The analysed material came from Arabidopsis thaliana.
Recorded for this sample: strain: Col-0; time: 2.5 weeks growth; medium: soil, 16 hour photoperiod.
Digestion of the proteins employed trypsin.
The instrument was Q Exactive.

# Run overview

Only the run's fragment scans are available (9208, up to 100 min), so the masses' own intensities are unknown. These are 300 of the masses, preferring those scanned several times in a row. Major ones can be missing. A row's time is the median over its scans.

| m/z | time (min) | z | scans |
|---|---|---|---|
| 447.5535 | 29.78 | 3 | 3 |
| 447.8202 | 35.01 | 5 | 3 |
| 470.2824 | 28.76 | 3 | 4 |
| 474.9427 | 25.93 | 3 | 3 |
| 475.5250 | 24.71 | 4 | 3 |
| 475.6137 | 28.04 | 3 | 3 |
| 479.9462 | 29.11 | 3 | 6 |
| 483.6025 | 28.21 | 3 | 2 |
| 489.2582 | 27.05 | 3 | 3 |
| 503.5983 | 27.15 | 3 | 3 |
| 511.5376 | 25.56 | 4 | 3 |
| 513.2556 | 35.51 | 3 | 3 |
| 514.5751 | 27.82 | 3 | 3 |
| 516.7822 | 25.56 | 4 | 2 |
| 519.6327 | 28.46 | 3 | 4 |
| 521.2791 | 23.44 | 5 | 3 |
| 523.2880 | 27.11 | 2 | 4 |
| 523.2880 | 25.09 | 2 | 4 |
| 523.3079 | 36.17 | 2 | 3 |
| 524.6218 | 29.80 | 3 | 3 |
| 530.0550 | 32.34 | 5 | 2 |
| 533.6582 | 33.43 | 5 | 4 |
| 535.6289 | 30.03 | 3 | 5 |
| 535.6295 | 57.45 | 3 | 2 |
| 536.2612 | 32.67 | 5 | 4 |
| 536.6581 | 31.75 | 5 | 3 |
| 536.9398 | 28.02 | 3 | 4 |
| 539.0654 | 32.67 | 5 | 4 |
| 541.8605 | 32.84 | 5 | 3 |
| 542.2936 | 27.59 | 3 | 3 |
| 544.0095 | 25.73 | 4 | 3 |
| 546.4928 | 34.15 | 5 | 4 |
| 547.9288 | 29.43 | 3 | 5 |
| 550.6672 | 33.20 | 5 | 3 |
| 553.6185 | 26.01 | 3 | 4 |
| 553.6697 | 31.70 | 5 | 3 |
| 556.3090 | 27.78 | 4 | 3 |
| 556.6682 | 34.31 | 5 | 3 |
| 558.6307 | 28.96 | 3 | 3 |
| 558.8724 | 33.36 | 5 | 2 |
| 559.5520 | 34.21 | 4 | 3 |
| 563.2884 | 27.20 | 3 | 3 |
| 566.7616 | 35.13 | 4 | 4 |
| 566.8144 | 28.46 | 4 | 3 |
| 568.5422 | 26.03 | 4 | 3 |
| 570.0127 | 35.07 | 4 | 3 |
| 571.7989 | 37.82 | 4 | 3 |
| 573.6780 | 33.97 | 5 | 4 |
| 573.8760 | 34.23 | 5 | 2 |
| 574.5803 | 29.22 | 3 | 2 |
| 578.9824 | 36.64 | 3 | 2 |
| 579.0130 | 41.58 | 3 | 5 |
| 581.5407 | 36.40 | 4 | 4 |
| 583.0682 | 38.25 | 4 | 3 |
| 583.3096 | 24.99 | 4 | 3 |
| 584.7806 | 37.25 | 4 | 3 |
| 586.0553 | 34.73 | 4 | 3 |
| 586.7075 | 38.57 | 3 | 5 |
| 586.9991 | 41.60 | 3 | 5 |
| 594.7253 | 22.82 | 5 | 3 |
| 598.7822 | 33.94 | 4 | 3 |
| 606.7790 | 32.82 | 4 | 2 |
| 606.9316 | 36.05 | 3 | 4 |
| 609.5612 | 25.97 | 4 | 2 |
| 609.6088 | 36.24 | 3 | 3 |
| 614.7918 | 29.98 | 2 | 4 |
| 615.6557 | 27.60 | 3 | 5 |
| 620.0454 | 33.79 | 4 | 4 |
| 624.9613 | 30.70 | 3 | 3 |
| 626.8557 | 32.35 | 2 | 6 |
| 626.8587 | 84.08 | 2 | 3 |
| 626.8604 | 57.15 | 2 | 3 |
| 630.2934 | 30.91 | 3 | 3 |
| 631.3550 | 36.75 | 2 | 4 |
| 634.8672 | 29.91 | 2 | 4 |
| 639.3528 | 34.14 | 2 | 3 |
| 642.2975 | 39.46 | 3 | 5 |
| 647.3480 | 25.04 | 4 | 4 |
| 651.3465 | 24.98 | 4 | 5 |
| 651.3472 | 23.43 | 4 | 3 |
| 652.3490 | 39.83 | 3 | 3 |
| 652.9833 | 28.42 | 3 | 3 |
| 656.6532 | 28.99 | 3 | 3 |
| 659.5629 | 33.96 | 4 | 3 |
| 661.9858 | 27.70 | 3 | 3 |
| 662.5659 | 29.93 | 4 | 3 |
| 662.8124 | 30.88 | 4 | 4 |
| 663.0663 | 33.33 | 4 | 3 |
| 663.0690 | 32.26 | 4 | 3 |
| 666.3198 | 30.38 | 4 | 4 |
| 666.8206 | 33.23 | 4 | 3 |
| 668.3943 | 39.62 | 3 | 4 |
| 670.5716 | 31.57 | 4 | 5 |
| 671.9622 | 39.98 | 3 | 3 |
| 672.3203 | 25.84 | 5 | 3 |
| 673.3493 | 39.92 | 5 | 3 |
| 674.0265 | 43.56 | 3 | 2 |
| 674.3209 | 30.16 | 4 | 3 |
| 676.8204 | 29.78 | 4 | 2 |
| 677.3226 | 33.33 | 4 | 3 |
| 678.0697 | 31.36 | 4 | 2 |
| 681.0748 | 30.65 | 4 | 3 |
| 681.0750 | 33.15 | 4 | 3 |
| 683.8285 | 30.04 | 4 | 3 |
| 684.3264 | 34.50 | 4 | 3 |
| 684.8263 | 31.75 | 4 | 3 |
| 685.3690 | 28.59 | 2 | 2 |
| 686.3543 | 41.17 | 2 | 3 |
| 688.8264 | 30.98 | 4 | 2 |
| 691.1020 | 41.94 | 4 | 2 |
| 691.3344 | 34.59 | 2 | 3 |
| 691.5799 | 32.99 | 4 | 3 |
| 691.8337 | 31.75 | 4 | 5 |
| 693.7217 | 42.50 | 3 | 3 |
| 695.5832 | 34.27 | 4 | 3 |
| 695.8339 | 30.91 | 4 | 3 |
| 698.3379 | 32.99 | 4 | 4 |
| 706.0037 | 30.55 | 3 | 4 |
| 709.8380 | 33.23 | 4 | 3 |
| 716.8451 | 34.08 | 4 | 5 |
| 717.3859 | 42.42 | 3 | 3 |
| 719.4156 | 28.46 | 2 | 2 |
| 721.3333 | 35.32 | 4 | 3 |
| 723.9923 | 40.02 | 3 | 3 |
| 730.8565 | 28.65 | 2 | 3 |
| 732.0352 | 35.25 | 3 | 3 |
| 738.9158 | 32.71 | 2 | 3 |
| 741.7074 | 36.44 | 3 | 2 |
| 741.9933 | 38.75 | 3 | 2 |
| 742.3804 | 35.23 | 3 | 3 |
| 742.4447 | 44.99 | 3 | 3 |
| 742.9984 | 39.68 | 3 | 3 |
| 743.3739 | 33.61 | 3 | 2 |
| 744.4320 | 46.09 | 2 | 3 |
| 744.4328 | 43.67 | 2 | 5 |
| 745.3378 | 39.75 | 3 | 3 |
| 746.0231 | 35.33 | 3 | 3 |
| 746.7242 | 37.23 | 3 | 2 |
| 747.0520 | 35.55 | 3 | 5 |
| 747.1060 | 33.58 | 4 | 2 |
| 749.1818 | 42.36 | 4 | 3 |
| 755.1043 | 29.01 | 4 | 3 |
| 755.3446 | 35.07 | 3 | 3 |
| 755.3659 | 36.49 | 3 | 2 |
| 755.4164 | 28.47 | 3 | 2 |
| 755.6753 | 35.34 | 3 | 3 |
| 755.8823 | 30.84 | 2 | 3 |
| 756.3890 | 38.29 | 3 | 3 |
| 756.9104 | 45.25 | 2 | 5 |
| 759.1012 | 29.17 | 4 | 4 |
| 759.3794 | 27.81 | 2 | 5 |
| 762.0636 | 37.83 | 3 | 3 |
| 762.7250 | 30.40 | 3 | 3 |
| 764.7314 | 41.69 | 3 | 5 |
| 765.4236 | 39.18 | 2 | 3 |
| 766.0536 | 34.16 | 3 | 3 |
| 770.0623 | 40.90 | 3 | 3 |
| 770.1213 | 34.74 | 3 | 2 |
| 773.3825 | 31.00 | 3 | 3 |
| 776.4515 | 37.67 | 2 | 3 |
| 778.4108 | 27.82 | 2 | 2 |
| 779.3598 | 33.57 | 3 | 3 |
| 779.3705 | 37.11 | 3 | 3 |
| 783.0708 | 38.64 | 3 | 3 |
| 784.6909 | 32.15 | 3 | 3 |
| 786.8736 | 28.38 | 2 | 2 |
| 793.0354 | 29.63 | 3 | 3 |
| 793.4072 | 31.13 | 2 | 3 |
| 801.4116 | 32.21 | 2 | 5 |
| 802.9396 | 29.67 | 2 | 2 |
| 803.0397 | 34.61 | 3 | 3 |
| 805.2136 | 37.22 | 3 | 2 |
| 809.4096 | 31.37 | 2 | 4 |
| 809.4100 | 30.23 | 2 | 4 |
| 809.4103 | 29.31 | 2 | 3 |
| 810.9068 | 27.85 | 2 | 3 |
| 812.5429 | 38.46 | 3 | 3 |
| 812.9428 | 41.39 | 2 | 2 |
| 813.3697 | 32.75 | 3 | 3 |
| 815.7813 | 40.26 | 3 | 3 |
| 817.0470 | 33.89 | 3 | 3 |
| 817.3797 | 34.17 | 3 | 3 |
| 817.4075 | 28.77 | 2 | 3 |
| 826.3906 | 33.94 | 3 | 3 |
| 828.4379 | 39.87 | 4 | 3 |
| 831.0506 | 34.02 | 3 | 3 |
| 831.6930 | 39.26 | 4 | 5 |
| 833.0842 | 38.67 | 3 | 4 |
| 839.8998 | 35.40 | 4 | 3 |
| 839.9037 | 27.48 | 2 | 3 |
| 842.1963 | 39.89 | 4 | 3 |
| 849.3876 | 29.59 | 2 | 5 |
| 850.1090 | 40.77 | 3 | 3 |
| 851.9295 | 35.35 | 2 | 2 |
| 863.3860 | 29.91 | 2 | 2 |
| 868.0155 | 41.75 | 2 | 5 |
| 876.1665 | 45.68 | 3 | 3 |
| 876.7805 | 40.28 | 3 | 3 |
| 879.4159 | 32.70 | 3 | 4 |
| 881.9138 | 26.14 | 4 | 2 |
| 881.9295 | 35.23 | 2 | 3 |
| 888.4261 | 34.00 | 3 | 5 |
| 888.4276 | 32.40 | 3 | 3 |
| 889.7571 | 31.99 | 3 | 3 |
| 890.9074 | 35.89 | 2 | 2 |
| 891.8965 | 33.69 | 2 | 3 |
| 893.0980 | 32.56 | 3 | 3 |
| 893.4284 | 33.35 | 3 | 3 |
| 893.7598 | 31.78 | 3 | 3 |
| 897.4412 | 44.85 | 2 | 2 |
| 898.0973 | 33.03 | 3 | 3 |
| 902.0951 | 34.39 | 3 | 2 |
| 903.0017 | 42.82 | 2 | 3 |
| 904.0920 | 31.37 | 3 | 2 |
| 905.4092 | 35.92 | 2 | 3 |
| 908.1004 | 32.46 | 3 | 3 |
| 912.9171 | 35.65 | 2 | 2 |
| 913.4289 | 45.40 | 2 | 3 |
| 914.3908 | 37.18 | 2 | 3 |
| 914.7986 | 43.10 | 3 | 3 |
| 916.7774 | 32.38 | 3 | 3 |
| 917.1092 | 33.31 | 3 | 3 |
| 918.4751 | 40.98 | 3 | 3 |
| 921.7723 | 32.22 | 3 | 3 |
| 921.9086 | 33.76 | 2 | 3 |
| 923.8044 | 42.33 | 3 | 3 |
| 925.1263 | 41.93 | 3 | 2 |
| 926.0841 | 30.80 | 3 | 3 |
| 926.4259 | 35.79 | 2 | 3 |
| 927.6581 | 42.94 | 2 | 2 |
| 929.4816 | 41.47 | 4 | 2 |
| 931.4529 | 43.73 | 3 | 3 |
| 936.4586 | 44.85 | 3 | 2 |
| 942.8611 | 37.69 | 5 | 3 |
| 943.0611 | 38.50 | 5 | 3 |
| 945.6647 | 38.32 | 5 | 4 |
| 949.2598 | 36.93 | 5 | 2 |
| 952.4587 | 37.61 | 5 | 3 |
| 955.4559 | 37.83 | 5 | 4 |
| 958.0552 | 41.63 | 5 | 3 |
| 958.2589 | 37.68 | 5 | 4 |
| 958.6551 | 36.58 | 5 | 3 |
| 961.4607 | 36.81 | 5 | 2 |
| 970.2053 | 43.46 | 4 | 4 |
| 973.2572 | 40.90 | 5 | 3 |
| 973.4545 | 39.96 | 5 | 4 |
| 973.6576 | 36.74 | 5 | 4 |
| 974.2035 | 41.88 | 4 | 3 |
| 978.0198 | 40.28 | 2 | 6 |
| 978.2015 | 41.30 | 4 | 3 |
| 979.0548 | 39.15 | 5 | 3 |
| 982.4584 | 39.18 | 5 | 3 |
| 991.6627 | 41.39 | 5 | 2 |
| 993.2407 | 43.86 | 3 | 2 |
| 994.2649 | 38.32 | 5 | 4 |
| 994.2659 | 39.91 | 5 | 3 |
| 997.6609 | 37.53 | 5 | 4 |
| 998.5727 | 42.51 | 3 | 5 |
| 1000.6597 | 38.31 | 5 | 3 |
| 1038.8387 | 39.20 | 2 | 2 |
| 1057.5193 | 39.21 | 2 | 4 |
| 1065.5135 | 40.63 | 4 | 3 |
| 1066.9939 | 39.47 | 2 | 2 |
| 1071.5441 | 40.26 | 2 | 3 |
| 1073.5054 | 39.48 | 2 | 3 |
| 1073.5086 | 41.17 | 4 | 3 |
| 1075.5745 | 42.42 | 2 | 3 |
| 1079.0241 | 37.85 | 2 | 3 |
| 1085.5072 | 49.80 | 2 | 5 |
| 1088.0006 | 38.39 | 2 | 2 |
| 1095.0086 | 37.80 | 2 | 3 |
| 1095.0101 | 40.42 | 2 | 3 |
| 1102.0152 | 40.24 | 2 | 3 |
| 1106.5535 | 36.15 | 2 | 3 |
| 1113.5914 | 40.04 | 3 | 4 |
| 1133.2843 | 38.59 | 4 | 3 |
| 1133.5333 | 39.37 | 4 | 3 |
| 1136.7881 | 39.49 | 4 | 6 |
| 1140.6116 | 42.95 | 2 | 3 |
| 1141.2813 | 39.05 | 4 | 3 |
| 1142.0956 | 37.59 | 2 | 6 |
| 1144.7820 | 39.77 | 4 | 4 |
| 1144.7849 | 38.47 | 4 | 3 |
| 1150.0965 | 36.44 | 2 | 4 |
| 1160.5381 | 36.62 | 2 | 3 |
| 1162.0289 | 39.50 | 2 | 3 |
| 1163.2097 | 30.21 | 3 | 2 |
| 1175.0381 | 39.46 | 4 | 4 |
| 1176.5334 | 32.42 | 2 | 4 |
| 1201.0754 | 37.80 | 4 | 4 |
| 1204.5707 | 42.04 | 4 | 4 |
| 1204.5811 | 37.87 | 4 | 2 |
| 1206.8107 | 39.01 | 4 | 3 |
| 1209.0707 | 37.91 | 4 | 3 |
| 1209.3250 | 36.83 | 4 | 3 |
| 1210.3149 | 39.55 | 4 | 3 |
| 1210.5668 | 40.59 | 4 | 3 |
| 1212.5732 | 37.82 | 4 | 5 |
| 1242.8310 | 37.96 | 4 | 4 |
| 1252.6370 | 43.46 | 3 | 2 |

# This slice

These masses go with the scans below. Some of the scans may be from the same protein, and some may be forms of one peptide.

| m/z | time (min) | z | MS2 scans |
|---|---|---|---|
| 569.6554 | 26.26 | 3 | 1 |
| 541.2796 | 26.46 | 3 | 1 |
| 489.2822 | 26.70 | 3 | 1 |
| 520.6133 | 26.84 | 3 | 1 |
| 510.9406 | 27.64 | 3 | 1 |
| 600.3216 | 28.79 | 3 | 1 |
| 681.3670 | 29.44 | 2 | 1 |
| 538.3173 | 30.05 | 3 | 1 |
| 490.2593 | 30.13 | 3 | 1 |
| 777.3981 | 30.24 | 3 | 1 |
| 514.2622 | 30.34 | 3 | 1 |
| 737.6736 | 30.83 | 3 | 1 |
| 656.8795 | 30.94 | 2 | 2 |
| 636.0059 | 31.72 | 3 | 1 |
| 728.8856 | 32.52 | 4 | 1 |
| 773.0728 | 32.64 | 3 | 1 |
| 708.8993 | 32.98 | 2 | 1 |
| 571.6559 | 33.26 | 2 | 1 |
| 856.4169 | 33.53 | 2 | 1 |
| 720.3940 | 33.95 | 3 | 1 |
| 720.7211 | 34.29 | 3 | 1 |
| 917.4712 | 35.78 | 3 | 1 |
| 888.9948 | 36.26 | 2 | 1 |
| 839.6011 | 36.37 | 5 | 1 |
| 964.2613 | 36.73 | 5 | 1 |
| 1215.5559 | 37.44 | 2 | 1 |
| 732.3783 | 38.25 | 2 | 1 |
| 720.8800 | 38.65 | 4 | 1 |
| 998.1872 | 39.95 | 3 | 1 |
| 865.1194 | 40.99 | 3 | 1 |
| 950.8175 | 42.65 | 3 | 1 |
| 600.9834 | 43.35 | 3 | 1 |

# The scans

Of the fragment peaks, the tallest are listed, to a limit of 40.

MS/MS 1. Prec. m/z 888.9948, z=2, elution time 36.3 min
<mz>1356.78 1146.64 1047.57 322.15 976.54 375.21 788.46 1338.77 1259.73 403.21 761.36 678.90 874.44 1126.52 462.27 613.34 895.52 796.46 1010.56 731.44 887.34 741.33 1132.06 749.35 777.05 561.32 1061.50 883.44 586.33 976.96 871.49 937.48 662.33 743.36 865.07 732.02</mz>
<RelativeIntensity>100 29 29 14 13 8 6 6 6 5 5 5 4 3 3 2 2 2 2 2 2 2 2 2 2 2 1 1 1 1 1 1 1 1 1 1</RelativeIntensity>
Fragment assignments: 462.27 (y4); 561.32 (y5); 731.44 (y7); 788.46 (y8); 976.54 (y10); 1047.57 (y11); 1146.64 (y12); 1259.73 (y13); 1356.78 (y14); 678.90 (y14(2+)); 871.49 (y9-H2O); 1338.77 (y14-H2O); 613.34 (b6-H2O)
Best match: YGTVPIVASTGGLVDTVK 99%
Source protein: Granule-bound starch synthase 1, chloroplastic/amyloplastic (GBSS1, Q9MAQ0)

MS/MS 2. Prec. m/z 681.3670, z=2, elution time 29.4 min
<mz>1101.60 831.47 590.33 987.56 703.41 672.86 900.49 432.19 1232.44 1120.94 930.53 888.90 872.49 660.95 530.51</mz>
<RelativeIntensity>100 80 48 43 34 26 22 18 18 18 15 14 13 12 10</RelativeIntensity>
Fragment assignments: 590.33 (y6); 703.41 (y7); 831.47 (y8); 930.53 (y9); 987.56 (y10); 1101.60 (y11); 432.19 (b4); 672.86 (precursor-NH3(2+))
Best match: M[+15.9949]LNGVQLGGTTVR 99%
Source protein: Polyadenylate-binding protein RBP45B (RBP45B, Q9SAB3)

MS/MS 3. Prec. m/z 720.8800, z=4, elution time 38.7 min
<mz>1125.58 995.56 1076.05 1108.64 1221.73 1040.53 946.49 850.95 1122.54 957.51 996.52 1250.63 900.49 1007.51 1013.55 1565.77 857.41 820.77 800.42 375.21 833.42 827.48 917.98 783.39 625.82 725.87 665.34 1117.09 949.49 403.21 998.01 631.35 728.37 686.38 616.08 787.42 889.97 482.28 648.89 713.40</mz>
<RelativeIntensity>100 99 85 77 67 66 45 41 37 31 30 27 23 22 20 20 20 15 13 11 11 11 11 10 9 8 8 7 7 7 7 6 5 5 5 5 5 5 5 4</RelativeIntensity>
Fragment assignments: 482.28 (y4); 686.38 (y6); 787.42 (y7); 1007.51 (y9); 1122.54 (y10); 1250.63 (y11); 625.82 (y11(2+)); 725.87 (y13(2+)); 1565.77 (y14); 783.39 (y14(2+)); 917.98 (y17(2+)); 946.49 (y18(2+)); 1040.53 (y20(2+)); 1076.05 (y21(2+)); 1125.58 (y22(2+)); 820.77 (y24(3+)); 631.35 (b6); 957.51 (b20-NH3(2+))
Best match: YGTVPIVASTGGLVDTVKDGYTGFHIGR 99%
Source protein: Granule-bound starch synthase 1, chloroplastic/amyloplastic (GBSS1, Q9MAQ0)

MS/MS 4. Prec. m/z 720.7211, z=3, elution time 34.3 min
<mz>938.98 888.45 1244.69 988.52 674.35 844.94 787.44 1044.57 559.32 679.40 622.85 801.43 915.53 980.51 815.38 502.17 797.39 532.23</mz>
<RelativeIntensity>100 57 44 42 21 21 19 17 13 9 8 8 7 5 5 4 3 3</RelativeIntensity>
Fragment assignments: 559.32 (y6); 787.44 (y8); 915.53 (y9); 1044.57 (y10); 1244.69 (y12); 622.85 (y12(2+)); 679.40 (y13(2+)); 844.94 (y16(2+)); 888.45 (y17(2+)); 938.98 (y18(2+)); 988.52 (y19(2+)); 674.35 (b7); 801.43 (b15(2+))
Best match: ALVTSSDEISLEKLN[+0.9840]GANGLK 95%
Source protein: Methylthioalkylmalate synthase 1, chloroplastic (MAM1, Q9FG67)

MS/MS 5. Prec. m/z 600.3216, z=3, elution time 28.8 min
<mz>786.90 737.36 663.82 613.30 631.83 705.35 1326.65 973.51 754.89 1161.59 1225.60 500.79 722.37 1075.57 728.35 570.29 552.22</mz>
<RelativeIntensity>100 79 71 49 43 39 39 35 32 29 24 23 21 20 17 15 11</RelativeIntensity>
Fragment assignments: 722.37 (y5); 1225.60 (y10); 613.30 (y10(2+)); 1326.65 (y11); 663.82 (y11(2+)); 737.36 (y12(2+)); 786.90 (y13(2+)); 705.35 (y5-NH3); 973.51 (y8-CH4SO); 631.83 (y11-CH4SO(2+)); 728.35 (y12-H2O(2+)); 754.89 (y13-CH4SO(2+))
Best match: ILVFTSTSDIHM[+15.9949]KYK 90%
Source protein: Methylthioalkylmalate synthase 1, chloroplastic (MAM1, Q9FG67)

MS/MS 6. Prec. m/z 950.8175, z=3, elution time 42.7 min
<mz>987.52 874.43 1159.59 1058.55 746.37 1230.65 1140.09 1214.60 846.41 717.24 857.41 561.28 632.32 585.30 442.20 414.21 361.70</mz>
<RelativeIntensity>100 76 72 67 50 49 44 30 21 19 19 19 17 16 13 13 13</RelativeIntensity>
Fragment assignments: 561.28 (y5); 632.32 (y6); 746.37 (y7); 874.43 (y8); 987.52 (y9); 1058.55 (y10); 1159.59 (y11); 1230.65 (y12); 846.41 (b8); 857.41 (y8-NH3)
Best match: DISSGLSWNKLGSQFATAIQNASETPK 90%
Source protein: Protein PLASTID TRANSCRIPTIONALLY ACTIVE 16, chloroplastic (PTAC16, Q9STF2)

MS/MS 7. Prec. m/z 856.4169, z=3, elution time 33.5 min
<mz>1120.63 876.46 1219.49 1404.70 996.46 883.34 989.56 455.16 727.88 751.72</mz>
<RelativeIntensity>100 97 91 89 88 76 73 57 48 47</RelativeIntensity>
Fragment assignments: 876.46 (y8); 989.56 (y9); 883.34 (b8); 996.46 (b9)
Best match: DHSDVSNQLYANYAIGKDVQAMK 60%
Source protein: V-type proton ATPase subunit B2 (VHA-B2, Q9SZN1) (or a close relative), if the peptide is right

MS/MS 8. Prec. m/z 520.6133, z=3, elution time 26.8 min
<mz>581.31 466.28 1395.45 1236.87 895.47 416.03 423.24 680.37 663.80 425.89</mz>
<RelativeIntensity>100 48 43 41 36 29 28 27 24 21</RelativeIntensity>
Fragment assignments: 466.28 (y3); 581.31 (y4); 680.37 (y5); 895.47 (y8); 423.24 (b4)
Best match: SVVHEIGSAVDYRK 90%
Source protein: hypothetical protein (AXX17_At4g34950, A0A178UYG0)

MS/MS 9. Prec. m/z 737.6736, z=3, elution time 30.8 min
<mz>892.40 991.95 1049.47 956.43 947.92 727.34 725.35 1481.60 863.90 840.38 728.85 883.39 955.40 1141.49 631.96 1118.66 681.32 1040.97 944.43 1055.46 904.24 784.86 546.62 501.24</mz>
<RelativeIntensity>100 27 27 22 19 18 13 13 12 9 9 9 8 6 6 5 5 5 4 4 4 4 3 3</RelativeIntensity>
Fragment assignments: 725.35 (y7); 840.38 (y8); 955.40 (y9); 1141.49 (y10); 727.34 (y13(2+)); 784.86 (y14(2+)); 863.90 (y16(2+)); 892.40 (y17(2+)); 956.43 (y18(2+)); 991.95 (y19(2+)); 1049.47 (y20(2+)); 883.39 (y17-H2O(2+)); 947.92 (y18-NH3(2+)); 1040.97 (y20-NH3(2+))
Best match: LDAQGGTDGRVWDDGSYDGVK 99%
Source protein: Jacalin-related lectin 23 (JAL23, O80948)

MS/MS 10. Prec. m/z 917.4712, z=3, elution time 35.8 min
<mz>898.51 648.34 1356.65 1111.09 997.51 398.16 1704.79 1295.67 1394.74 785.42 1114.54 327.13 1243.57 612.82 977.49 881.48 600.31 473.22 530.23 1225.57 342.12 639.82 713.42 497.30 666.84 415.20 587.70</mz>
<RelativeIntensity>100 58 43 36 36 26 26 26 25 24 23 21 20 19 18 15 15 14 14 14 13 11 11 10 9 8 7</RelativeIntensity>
Fragment assignments: 473.22 (y4); 1114.54 (y10); 1243.57 (y11); 1356.65 (y12); 415.20 (b5); 785.42 (b8); 898.51 (b9); 612.82 (b12(2+)); 1295.67 (b13); 648.34 (b13(2+)); 1394.74 (b14); 997.51 (b19(2+)); 1111.09 (b21(2+)); 1225.57 (y11-H2O); 398.16 (b5-NH3); 881.48 (b9-NH3); 639.82 (b13-NH3(2+))
Best match: ANAGTKLEIPDNAVLENKDINGPEDL 90%
Source protein: UTP--glucose-1-phosphate uridylyltransferase 1 (UGP1, P57751)

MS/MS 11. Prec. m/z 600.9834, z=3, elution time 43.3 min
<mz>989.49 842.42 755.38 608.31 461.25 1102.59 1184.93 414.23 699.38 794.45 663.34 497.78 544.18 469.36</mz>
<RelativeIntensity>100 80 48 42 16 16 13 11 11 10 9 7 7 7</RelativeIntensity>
Fragment assignments: 461.25 (y4); 608.31 (y5); 755.38 (y6); 842.42 (y7); 989.49 (y8); 1102.59 (y9); 414.23 (b5); 699.38 (b8); 794.45 (b9-H2O)
Best match: LAAASPSTIFSFFNTAR 90%
Source protein: Flavonol-3-O-rhamnosyltransferase (UGT78D1, Q9S9P6)

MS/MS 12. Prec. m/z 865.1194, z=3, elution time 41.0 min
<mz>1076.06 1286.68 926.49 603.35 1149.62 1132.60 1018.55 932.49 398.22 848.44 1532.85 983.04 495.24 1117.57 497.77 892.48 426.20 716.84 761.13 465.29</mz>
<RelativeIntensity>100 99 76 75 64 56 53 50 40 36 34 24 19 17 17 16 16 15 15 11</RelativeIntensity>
Fragment assignments: 603.35 (y5); 892.48 (y8); 1149.62 (y11); 1286.68 (y12); 848.44 (y15(2+)); 926.49 (y17(2+)); 1018.55 (y19(2+)); 1076.06 (y20(2+)); 1132.60 (y21(2+)); 426.20 (b5-NH3)
Best match: SGNALDALGVYFVHGSLTTSPPVYK 90%
Source protein: Jacalin-related lectin 23 (JAL23, O80948)

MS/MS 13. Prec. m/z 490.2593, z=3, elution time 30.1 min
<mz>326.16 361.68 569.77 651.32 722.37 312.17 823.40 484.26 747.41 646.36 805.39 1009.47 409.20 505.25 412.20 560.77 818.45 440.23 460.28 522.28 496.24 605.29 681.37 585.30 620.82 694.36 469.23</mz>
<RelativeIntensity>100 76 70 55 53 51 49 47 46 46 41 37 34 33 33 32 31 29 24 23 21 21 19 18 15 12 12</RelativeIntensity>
Fragment assignments: 460.28 (y4); 646.36 (y5); 747.41 (y6); 818.45 (y7); 409.20 (b3); 522.28 (b4); 651.32 (b5); 326.16 (b5(2+)); 722.37 (b6); 361.68 (b6(2+)); 823.40 (b7); 412.20 (b7(2+)); 1009.47 (b8); 505.25 (b8(2+)); 569.77 (b9(2+)); 605.29 (b10(2+)); 805.39 (b7-H2O); 496.24 (b8-H2O(2+)); 560.77 (b9-H2O(2+)); 484.26 (precursor-H2O(3+))
Best match: HRDIEATWEALK 99%
Source protein: Methylthioalkylmalate synthase 1, chloroplastic (MAM1, Q9FG67)

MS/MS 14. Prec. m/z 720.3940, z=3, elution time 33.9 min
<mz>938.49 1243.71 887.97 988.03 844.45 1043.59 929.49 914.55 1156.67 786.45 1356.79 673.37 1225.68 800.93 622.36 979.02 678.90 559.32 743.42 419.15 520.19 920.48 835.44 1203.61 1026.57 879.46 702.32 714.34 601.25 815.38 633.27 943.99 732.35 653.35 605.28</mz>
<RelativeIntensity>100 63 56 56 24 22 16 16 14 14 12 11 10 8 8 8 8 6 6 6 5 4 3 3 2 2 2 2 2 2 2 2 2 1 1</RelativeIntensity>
Against scan 4, the neutral mass is about 0.98 Da lighter. Recurring here: that scan's y6. Moved by the same mass, divided by the ion's charge: scan 4's b15(2+) to 800.93, y8 to 786.45, y9 to 914.55, y10 to 1043.59, y12 to 1243.71.
Fragment assignments: 559.32 (y6); 673.37 (y7); 786.45 (y8); 914.55 (y9); 1043.59 (y10); 1156.67 (y11); 1243.71 (y12); 622.36 (y12(2+)); 1356.79 (y13); 678.90 (y13(2+)); 743.42 (y14(2+)); 844.45 (y16(2+)); 887.97 (y17(2+)); 938.49 (y18(2+)); 988.03 (y19(2+)); 800.93 (b15(2+)); 1026.57 (y10-NH3); 835.44 (y16-H2O(2+)); 929.49 (y18-H2O(2+)); 979.02 (y19-H2O(2+))
Best match: ALVTSSDEISLEKLNGANGLK 99%
Source protein: Methylthioalkylmalate synthase 1, chloroplastic (MAM1, Q9FG67)

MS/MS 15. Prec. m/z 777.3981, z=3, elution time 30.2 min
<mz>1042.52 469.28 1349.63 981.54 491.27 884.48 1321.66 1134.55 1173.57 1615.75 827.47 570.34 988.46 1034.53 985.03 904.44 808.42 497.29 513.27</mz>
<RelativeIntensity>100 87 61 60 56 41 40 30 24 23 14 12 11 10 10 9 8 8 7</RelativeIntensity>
Fragment assignments: 469.28 (y4); 570.34 (y5); 827.47 (y8); 884.48 (y9); 981.54 (y10); 491.27 (y10(2+)); 1042.52 (y20(2+)); 1134.55 (b10); 1349.63 (b12); 988.46 (b9-NH3)
Best match: VFDTTLRDGEQSPGGSLTPPQK 90%
Source protein: Methylthioalkylmalate synthase 1, chloroplastic (MAM1, Q9FG67)

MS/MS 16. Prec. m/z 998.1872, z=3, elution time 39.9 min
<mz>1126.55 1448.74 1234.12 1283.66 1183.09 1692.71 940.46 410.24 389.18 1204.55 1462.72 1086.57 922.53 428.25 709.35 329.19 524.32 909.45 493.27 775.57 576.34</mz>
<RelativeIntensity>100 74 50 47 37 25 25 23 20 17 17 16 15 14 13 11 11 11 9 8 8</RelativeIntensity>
Fragment assignments: 524.32 (y4); 922.53 (y8); 1448.74 (y12); 940.46 (y16(2+)); 1126.55 (y20(2+)); 1183.09 (y21(2+)); 428.25 (b5); 410.24 (b5-H2O)
Best match: AGVTVVTIGDTVGINM[+15.9949]PHEYGELVTYLK 90%
Source protein: Methylthioalkylmalate synthase 1, chloroplastic (MAM1, Q9FG67)

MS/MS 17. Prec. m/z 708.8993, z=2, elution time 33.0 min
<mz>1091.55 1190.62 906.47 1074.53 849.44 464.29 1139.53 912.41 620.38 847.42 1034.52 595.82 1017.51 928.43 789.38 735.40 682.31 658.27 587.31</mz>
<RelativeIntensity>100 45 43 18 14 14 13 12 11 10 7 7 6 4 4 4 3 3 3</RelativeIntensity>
Fragment assignments: 464.29 (y4); 620.38 (y6); 735.40 (y7); 849.44 (y8); 906.47 (y9); 1034.52 (y10); 1091.55 (y11); 1190.62 (y12); 595.82 (y12(2+)); 1017.51 (y10-NH3); 1074.53 (y11-NH3)
Best match: ILVGQGNDGVAFVK 99%
Source protein: Jacalin-related lectin 23 (JAL23, O80948)

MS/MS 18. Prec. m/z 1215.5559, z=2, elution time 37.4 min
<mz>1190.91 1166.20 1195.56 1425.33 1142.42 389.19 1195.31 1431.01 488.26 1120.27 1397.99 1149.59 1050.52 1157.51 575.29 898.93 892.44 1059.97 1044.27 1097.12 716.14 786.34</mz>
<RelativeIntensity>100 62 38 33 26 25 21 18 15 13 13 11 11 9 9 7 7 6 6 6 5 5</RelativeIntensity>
Fragment assignments: nothing assigned
Best match: unidentified

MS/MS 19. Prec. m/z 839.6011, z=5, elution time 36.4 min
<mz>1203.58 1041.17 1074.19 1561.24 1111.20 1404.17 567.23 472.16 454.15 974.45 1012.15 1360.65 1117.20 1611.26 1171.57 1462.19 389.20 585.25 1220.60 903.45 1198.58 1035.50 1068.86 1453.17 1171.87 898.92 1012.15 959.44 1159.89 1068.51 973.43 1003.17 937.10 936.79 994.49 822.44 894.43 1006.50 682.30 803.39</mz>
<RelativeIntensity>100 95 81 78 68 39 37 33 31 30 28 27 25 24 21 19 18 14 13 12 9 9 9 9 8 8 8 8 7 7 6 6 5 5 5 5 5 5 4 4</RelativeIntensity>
Fragment assignments: nothing assigned
Best match: none found

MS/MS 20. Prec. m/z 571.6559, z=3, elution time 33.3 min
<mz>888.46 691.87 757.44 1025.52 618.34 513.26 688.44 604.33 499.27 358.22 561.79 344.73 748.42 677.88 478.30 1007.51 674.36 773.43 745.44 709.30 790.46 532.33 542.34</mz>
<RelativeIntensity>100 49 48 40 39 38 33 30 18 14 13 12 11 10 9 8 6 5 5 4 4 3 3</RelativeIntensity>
Fragment assignments: 478.30 (y4); 688.44 (y6); 344.73 (y6(2+)); 674.36 (b6); 773.43 (b7); 888.46 (b8); 1025.52 (b9); 513.26 (b9(2+)); 561.79 (b10(2+)); 618.34 (b11(2+)); 691.87 (b12(2+)); 748.42 (b13(2+)); 1007.51 (b9-H2O); 745.44 (a7); 358.22 (internal-PIF); 542.34 (internal-PIFLA)
Best match: GVDRVFVDHPIFLAK 99%
Source protein: Granule-bound starch synthase 1, chloroplastic/amyloplastic (GBSS1, Q9MAQ0)

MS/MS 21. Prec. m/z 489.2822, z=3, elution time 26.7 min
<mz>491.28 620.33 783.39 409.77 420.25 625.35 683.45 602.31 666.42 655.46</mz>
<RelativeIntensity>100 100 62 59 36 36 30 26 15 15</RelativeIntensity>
Fragment assignments: 420.25 (y4); 491.28 (y5); 620.33 (y6); 783.39 (y7); 683.45 (b6); 602.31 (y6-H2O); 666.42 (b6-NH3); 655.46 (a6)
Best match: KLKELAYEAVSSK 90%
Source protein: Flavonol 3-O-glucosyltransferase (UGT78D2, Q9LFJ8)

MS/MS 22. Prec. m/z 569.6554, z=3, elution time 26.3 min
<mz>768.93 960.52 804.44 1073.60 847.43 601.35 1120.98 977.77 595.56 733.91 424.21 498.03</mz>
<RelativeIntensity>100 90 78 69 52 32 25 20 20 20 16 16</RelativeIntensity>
Fragment assignments: 847.43 (y7); 424.21 (y7(2+)); 960.52 (y8); 1073.60 (y9); 601.35 (y10(2+)); 768.93 (y13(2+)); 804.44 (y14(2+))
Best match: VAATYKILSNDEVKR 90%
Source protein: Protein PLASTID TRANSCRIPTIONALLY ACTIVE 16, chloroplastic (PTAC16, Q9STF2)

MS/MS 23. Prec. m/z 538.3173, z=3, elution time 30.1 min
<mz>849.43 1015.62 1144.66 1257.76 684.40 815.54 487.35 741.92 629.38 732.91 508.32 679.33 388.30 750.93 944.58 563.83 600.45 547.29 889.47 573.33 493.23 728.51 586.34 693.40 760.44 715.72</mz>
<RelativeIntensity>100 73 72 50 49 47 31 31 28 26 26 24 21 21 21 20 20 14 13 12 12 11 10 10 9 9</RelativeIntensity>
Fragment assignments: 600.45 (y5); 728.51 (y6); 815.54 (y7); 944.58 (y8); 1015.62 (y9); 508.32 (y9(2+)); 1144.66 (y10); 1257.76 (y11); 629.38 (y11(2+)); 563.83 (y10-H2O(2+)); 684.40 (y12-H2O(2+)); 741.92 (y13-NH3(2+))
Best match: INQLEAESQIVIKK 99%
Source protein: starch synthase (AT9943_LOCUS23161, A0A7G2FKR7)

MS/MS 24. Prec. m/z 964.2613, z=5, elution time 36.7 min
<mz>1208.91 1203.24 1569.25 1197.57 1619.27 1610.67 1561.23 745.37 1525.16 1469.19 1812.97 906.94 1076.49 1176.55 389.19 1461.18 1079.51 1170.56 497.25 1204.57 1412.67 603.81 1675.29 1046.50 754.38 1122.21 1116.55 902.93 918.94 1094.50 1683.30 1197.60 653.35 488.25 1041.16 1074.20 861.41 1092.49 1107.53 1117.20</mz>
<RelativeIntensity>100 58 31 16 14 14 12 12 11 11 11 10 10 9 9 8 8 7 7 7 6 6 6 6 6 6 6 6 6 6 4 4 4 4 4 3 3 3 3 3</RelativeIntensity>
Fragment assignments: nothing assigned
Best match: no confident match

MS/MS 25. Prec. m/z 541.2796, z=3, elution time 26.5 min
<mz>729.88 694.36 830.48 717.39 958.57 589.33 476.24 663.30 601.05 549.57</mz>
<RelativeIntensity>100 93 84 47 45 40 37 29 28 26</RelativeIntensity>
Fragment assignments: 589.33 (y5); 717.39 (y6); 830.48 (y7); 958.57 (y8); 694.36 (y12(2+)); 729.88 (y13(2+))
Best match: YAGDQEKIQLETAR 99%
Source protein: ALBINO3-like protein 1, chloroplastic (ALB4, Q9FYL3)

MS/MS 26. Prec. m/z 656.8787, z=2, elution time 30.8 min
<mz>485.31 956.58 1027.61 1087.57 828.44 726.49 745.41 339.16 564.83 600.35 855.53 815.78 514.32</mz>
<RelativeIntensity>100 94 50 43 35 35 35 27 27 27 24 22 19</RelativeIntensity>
Fragment assignments: 485.31 (y4); 726.49 (y6); 855.53 (y7); 956.58 (y8); 1027.61 (y9); 514.32 (y9(2+)); 564.83 (y10(2+)); 600.35 (y11(2+)); 828.44 (b8)
Best match: [+42.0106]-AATATEKLPQLK 99%
Source protein: UTP--glucose-1-phosphate uridylyltransferase 1 (UGP1, P57751)

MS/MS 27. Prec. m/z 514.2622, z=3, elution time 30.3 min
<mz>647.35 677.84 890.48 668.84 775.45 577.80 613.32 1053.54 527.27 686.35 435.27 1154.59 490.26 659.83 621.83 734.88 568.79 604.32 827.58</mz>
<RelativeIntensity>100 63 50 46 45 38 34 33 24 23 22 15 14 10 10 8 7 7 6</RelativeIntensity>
Fragment assignments: 435.27 (y3); 647.35 (y5); 775.45 (y6); 890.48 (y7); 1053.54 (y8); 527.27 (y8(2+)); 1154.59 (y9); 577.80 (y9(2+)); 613.32 (y10(2+)); 677.84 (y11(2+)); 568.79 (y9-H2O(2+)); 604.32 (y10-H2O(2+)); 668.84 (y11-H2O(2+))
Best match: SVEATYDKPDIFR 99%
Source protein: Jacalin-related lectin 23 (JAL23, O80948)

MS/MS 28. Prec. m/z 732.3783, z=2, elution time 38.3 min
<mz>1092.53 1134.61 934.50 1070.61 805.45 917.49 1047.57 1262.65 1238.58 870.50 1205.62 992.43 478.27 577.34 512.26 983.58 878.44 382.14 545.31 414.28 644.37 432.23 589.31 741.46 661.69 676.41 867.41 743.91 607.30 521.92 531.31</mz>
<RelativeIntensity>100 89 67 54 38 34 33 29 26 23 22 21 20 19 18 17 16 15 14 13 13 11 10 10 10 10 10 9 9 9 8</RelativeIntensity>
Fragment assignments: 478.27 (y4); 577.34 (y5); 676.41 (y6); 805.45 (y7); 934.50 (y8); 1047.57 (y9); 1134.61 (y10); 741.46 (y7-CH4SO); 870.50 (y8-CH4SO); 983.58 (y9-CH4SO); 1070.61 (y10-CH4SO)
Best match: SGNASLEEVVM[+15.9949]ALK 99%
Source protein: Methylthioalkylmalate synthase 1, chloroplastic (MAM1, Q9FG67) (or a close relative)

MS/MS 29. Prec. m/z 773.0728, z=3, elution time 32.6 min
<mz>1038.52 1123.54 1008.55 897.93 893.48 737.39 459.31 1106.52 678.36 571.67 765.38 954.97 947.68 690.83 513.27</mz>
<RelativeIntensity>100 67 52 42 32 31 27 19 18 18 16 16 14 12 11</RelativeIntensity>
Fragment assignments: 459.31 (y4); 737.39 (y6); 893.48 (y8); 1123.54 (y10); 690.83 (y12(2+)); 897.93 (y18(2+)); 1038.52 (y21(2+)); 1106.52 (y10-NH3)
Best match: KLPAIGGSGGVAWDDGVYDGVRK 90%
Source protein: Jacalin-related lectin 23 (JAL23, O80948)

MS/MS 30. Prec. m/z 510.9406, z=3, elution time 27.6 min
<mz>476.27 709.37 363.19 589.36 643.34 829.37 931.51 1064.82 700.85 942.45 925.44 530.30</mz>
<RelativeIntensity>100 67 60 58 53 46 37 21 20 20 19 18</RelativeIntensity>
Fragment assignments: 363.19 (y3); 476.27 (y4); 589.36 (y5); 931.51 (y8); 530.30 (y9(2+)); 709.37 (y12(2+)); 829.37 (b7); 942.45 (b8); 643.34 (y11-H2O(2+)); 700.85 (y12-NH3(2+)); 925.44 (b8-NH3)
Best match: LNEDKNDLILSEK 99%
Source protein: Protein PIGMENT DEFECTIVE 338, chloroplastic (PDE338, Q9M9H4)

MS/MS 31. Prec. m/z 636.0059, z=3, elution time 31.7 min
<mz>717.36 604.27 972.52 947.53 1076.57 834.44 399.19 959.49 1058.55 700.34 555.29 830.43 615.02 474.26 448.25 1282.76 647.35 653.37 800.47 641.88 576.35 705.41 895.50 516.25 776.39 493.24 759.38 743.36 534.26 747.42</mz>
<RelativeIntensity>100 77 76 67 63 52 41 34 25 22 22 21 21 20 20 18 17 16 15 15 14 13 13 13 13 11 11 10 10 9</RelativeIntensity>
Fragment assignments: 448.25 (y4); 576.35 (y5); 705.41 (y6); 834.44 (y7); 947.53 (y8); 474.26 (y8(2+)); 1076.57 (y9); 604.27 (b5); 717.36 (b6); 830.43 (b7); 959.49 (b8); 1058.55 (y9-H2O); 700.34 (b6-NH3); 895.50 (b8-CH4SO); 534.26 (internal-EEKF)
Best match: KM[+15.9949]EAQILELEEKFPGK 99%
Source protein: Granule-bound starch synthase 1, chloroplastic/amyloplastic (GBSS1, Q9MAQ0)

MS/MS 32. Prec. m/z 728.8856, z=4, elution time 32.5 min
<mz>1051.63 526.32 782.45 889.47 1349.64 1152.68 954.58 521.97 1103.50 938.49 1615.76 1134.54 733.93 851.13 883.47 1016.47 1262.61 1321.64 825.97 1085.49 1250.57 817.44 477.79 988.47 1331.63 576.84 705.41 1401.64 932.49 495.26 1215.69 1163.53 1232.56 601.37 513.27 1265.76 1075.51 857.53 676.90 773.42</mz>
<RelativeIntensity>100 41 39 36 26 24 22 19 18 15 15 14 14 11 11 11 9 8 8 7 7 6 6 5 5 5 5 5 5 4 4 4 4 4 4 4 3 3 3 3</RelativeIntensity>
Relative to scan 15, the neutral mass is about 582.34 Da heavier. Shared peaks include scan 15's b10 and b12. Moved by the same mass, divided by the ion's charge: scan 15's y4 to 1051.63 (y9 here), y5 to 1152.68 (y10 here), y10(2+) to 782.45 (y15(2+) here).
Fragment assignments: 601.37 (y5); 857.53 (y7); 954.58 (y8); 477.79 (y8(2+)); 1051.63 (y9); 526.32 (y9(2+)); 1152.68 (y10); 576.84 (y10(2+)); 1265.76 (y11); 676.90 (y12(2+)); 705.41 (y13(2+)); 733.93 (y14(2+)); 782.45 (y15(2+)); 521.97 (y15(3+)); 825.97 (y16(2+)); 817.44 (y23(3+)); 851.13 (y24(3+)); 889.47 (y25(3+)); 938.49 (y26(3+)); 1134.54 (b10); 1262.61 (b11); 1349.64 (b12); 988.47 (b9-NH3); 1331.63 (b12-H2O); 1321.64 (a12); 513.27 (internal-PGGSLT)
Best match: VFDTTLRDGEQSPGGSLTPPQKLEIAR 99%
Source protein: Methylthioalkylmalate synthase 1, chloroplastic (MAM1, Q9FG67)

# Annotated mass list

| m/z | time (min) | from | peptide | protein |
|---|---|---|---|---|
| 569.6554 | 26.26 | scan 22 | VAATYKILSNDEVKR | PTAC16 |
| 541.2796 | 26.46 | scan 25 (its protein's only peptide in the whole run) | YAGDQEKIQLETAR | ALB4 (rests on one peptide) |
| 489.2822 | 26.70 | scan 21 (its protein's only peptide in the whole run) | KLKELAYEAVSSK | UGT78D2 (rests on one peptide) |
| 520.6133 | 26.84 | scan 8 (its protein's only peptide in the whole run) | SVVHEIGSAVDYRK | hypothetical protein (A0A178UYG0) (rests on one peptide) |
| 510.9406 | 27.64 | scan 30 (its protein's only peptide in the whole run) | LNEDKNDLILSEK | PDE338 (rests on one peptide) |
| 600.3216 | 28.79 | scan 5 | ILVFTSTSDIHM[+15.9949]KYK | MAM1 |
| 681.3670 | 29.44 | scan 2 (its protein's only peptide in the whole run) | M[+15.9949]LNGVQLGGTTVR | RBP45B (rests on one peptide) |
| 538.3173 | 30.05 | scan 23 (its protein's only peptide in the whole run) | INQLEAESQIVIKK | starch synthase (A0A7G2FKR7) (rests on one peptide) |
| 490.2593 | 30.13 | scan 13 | HRDIEATWEALK | MAM1 |
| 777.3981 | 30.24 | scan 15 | VFDTTLRDGEQSPGGSLTPPQK | MAM1 |
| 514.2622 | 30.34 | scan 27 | SVEATYDKPDIFR | JAL23 |
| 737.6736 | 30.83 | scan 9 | LDAQGGTDGRVWDDGSYDGVK | JAL23 |
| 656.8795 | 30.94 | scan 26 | [+42.0106]-AATATEKLPQLK | UGP1 |
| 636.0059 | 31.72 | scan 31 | KM[+15.9949]EAQILELEEKFPGK | GBSS1 |
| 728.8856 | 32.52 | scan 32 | VFDTTLRDGEQSPGGSLTPPQKLEIAR | MAM1 |
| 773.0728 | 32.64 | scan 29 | KLPAIGGSGGVAWDDGVYDGVRK | JAL23 |
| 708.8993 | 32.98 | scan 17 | ILVGQGNDGVAFVK | JAL23 |
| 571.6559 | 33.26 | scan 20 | GVDRVFVDHPIFLAK | GBSS1 |
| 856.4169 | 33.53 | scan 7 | DHSDVSNQLYANYAIGKDVQAMK (uncertain) | VHA-B2 (or a close relative), if the peptide is right |
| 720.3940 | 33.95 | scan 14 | ALVTSSDEISLEKLNGANGLK | MAM1 |
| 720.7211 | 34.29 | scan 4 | ALVTSSDEISLEKLN[+0.9840]GANGLK | MAM1 |
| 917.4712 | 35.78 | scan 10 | ANAGTKLEIPDNAVLENKDINGPEDL | UGP1 |
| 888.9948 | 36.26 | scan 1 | YGTVPIVASTGGLVDTVK | GBSS1 |
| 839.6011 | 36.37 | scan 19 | unknown | - |
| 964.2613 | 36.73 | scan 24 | unknown | - |
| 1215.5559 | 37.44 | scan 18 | unknown | - |
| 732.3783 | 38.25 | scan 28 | SGNASLEEVVM[+15.9949]ALK | MAM1 (or a close relative) |
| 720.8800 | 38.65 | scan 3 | YGTVPIVASTGGLVDTVKDGYTGFHIGR | GBSS1 |
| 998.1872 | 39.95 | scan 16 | AGVTVVTIGDTVGINM[+15.9949]PHEYGELVTYLK | MAM1 |
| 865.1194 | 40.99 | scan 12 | SGNALDALGVYFVHGSLTTSPPVYK | JAL23 |
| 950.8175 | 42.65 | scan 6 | DISSGLSWNKLGSQFATAIQNASETPK | PTAC16 |
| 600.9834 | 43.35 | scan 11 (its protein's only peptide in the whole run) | LAAASPSTIFSFFNTAR | UGT78D1 (rests on one peptide) |

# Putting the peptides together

- Scans 1, 3, 20 and 31: 4 peptides of Granule-bound starch synthase 1, chloroplastic/amyloplastic (GBSS1, Q9MAQ0). These scans cover residues 160-174, 442-457 and 498-525 of its 610 residues.
- Scans 4, 5, 13, 14, 15, 16, 28 and 32: 7 peptides of Methylthioalkylmalate synthase 1, chloroplastic (MAM1, Q9FG67). These scans cover residues 87-113, 167-178, 185-199, 251-278, 326-339 and 472-492 of its 506 residues. 1 of the peptides could also come from a close relative.
- Scans 6 and 22: 2 peptides of Protein PLASTID TRANSCRIPTIONALLY ACTIVE 16, chloroplastic (PTAC16, Q9STF2). These scans cover residues 134-148 and 420-446 of its 510 residues.
- Scans 9, 12, 17, 27 and 29: 5 peptides of Jacalin-related lectin 23 (JAL23, O80948). These scans cover residues 140-185, 234-246 and 314-350 of its 459 residues.
- Scans 10 and 26: 2 peptides of UTP--glucose-1-phosphate uridylyltransferase 1 (UGP1, P57751). These scans cover residues 2-13 and 445-470 of its 470 residues.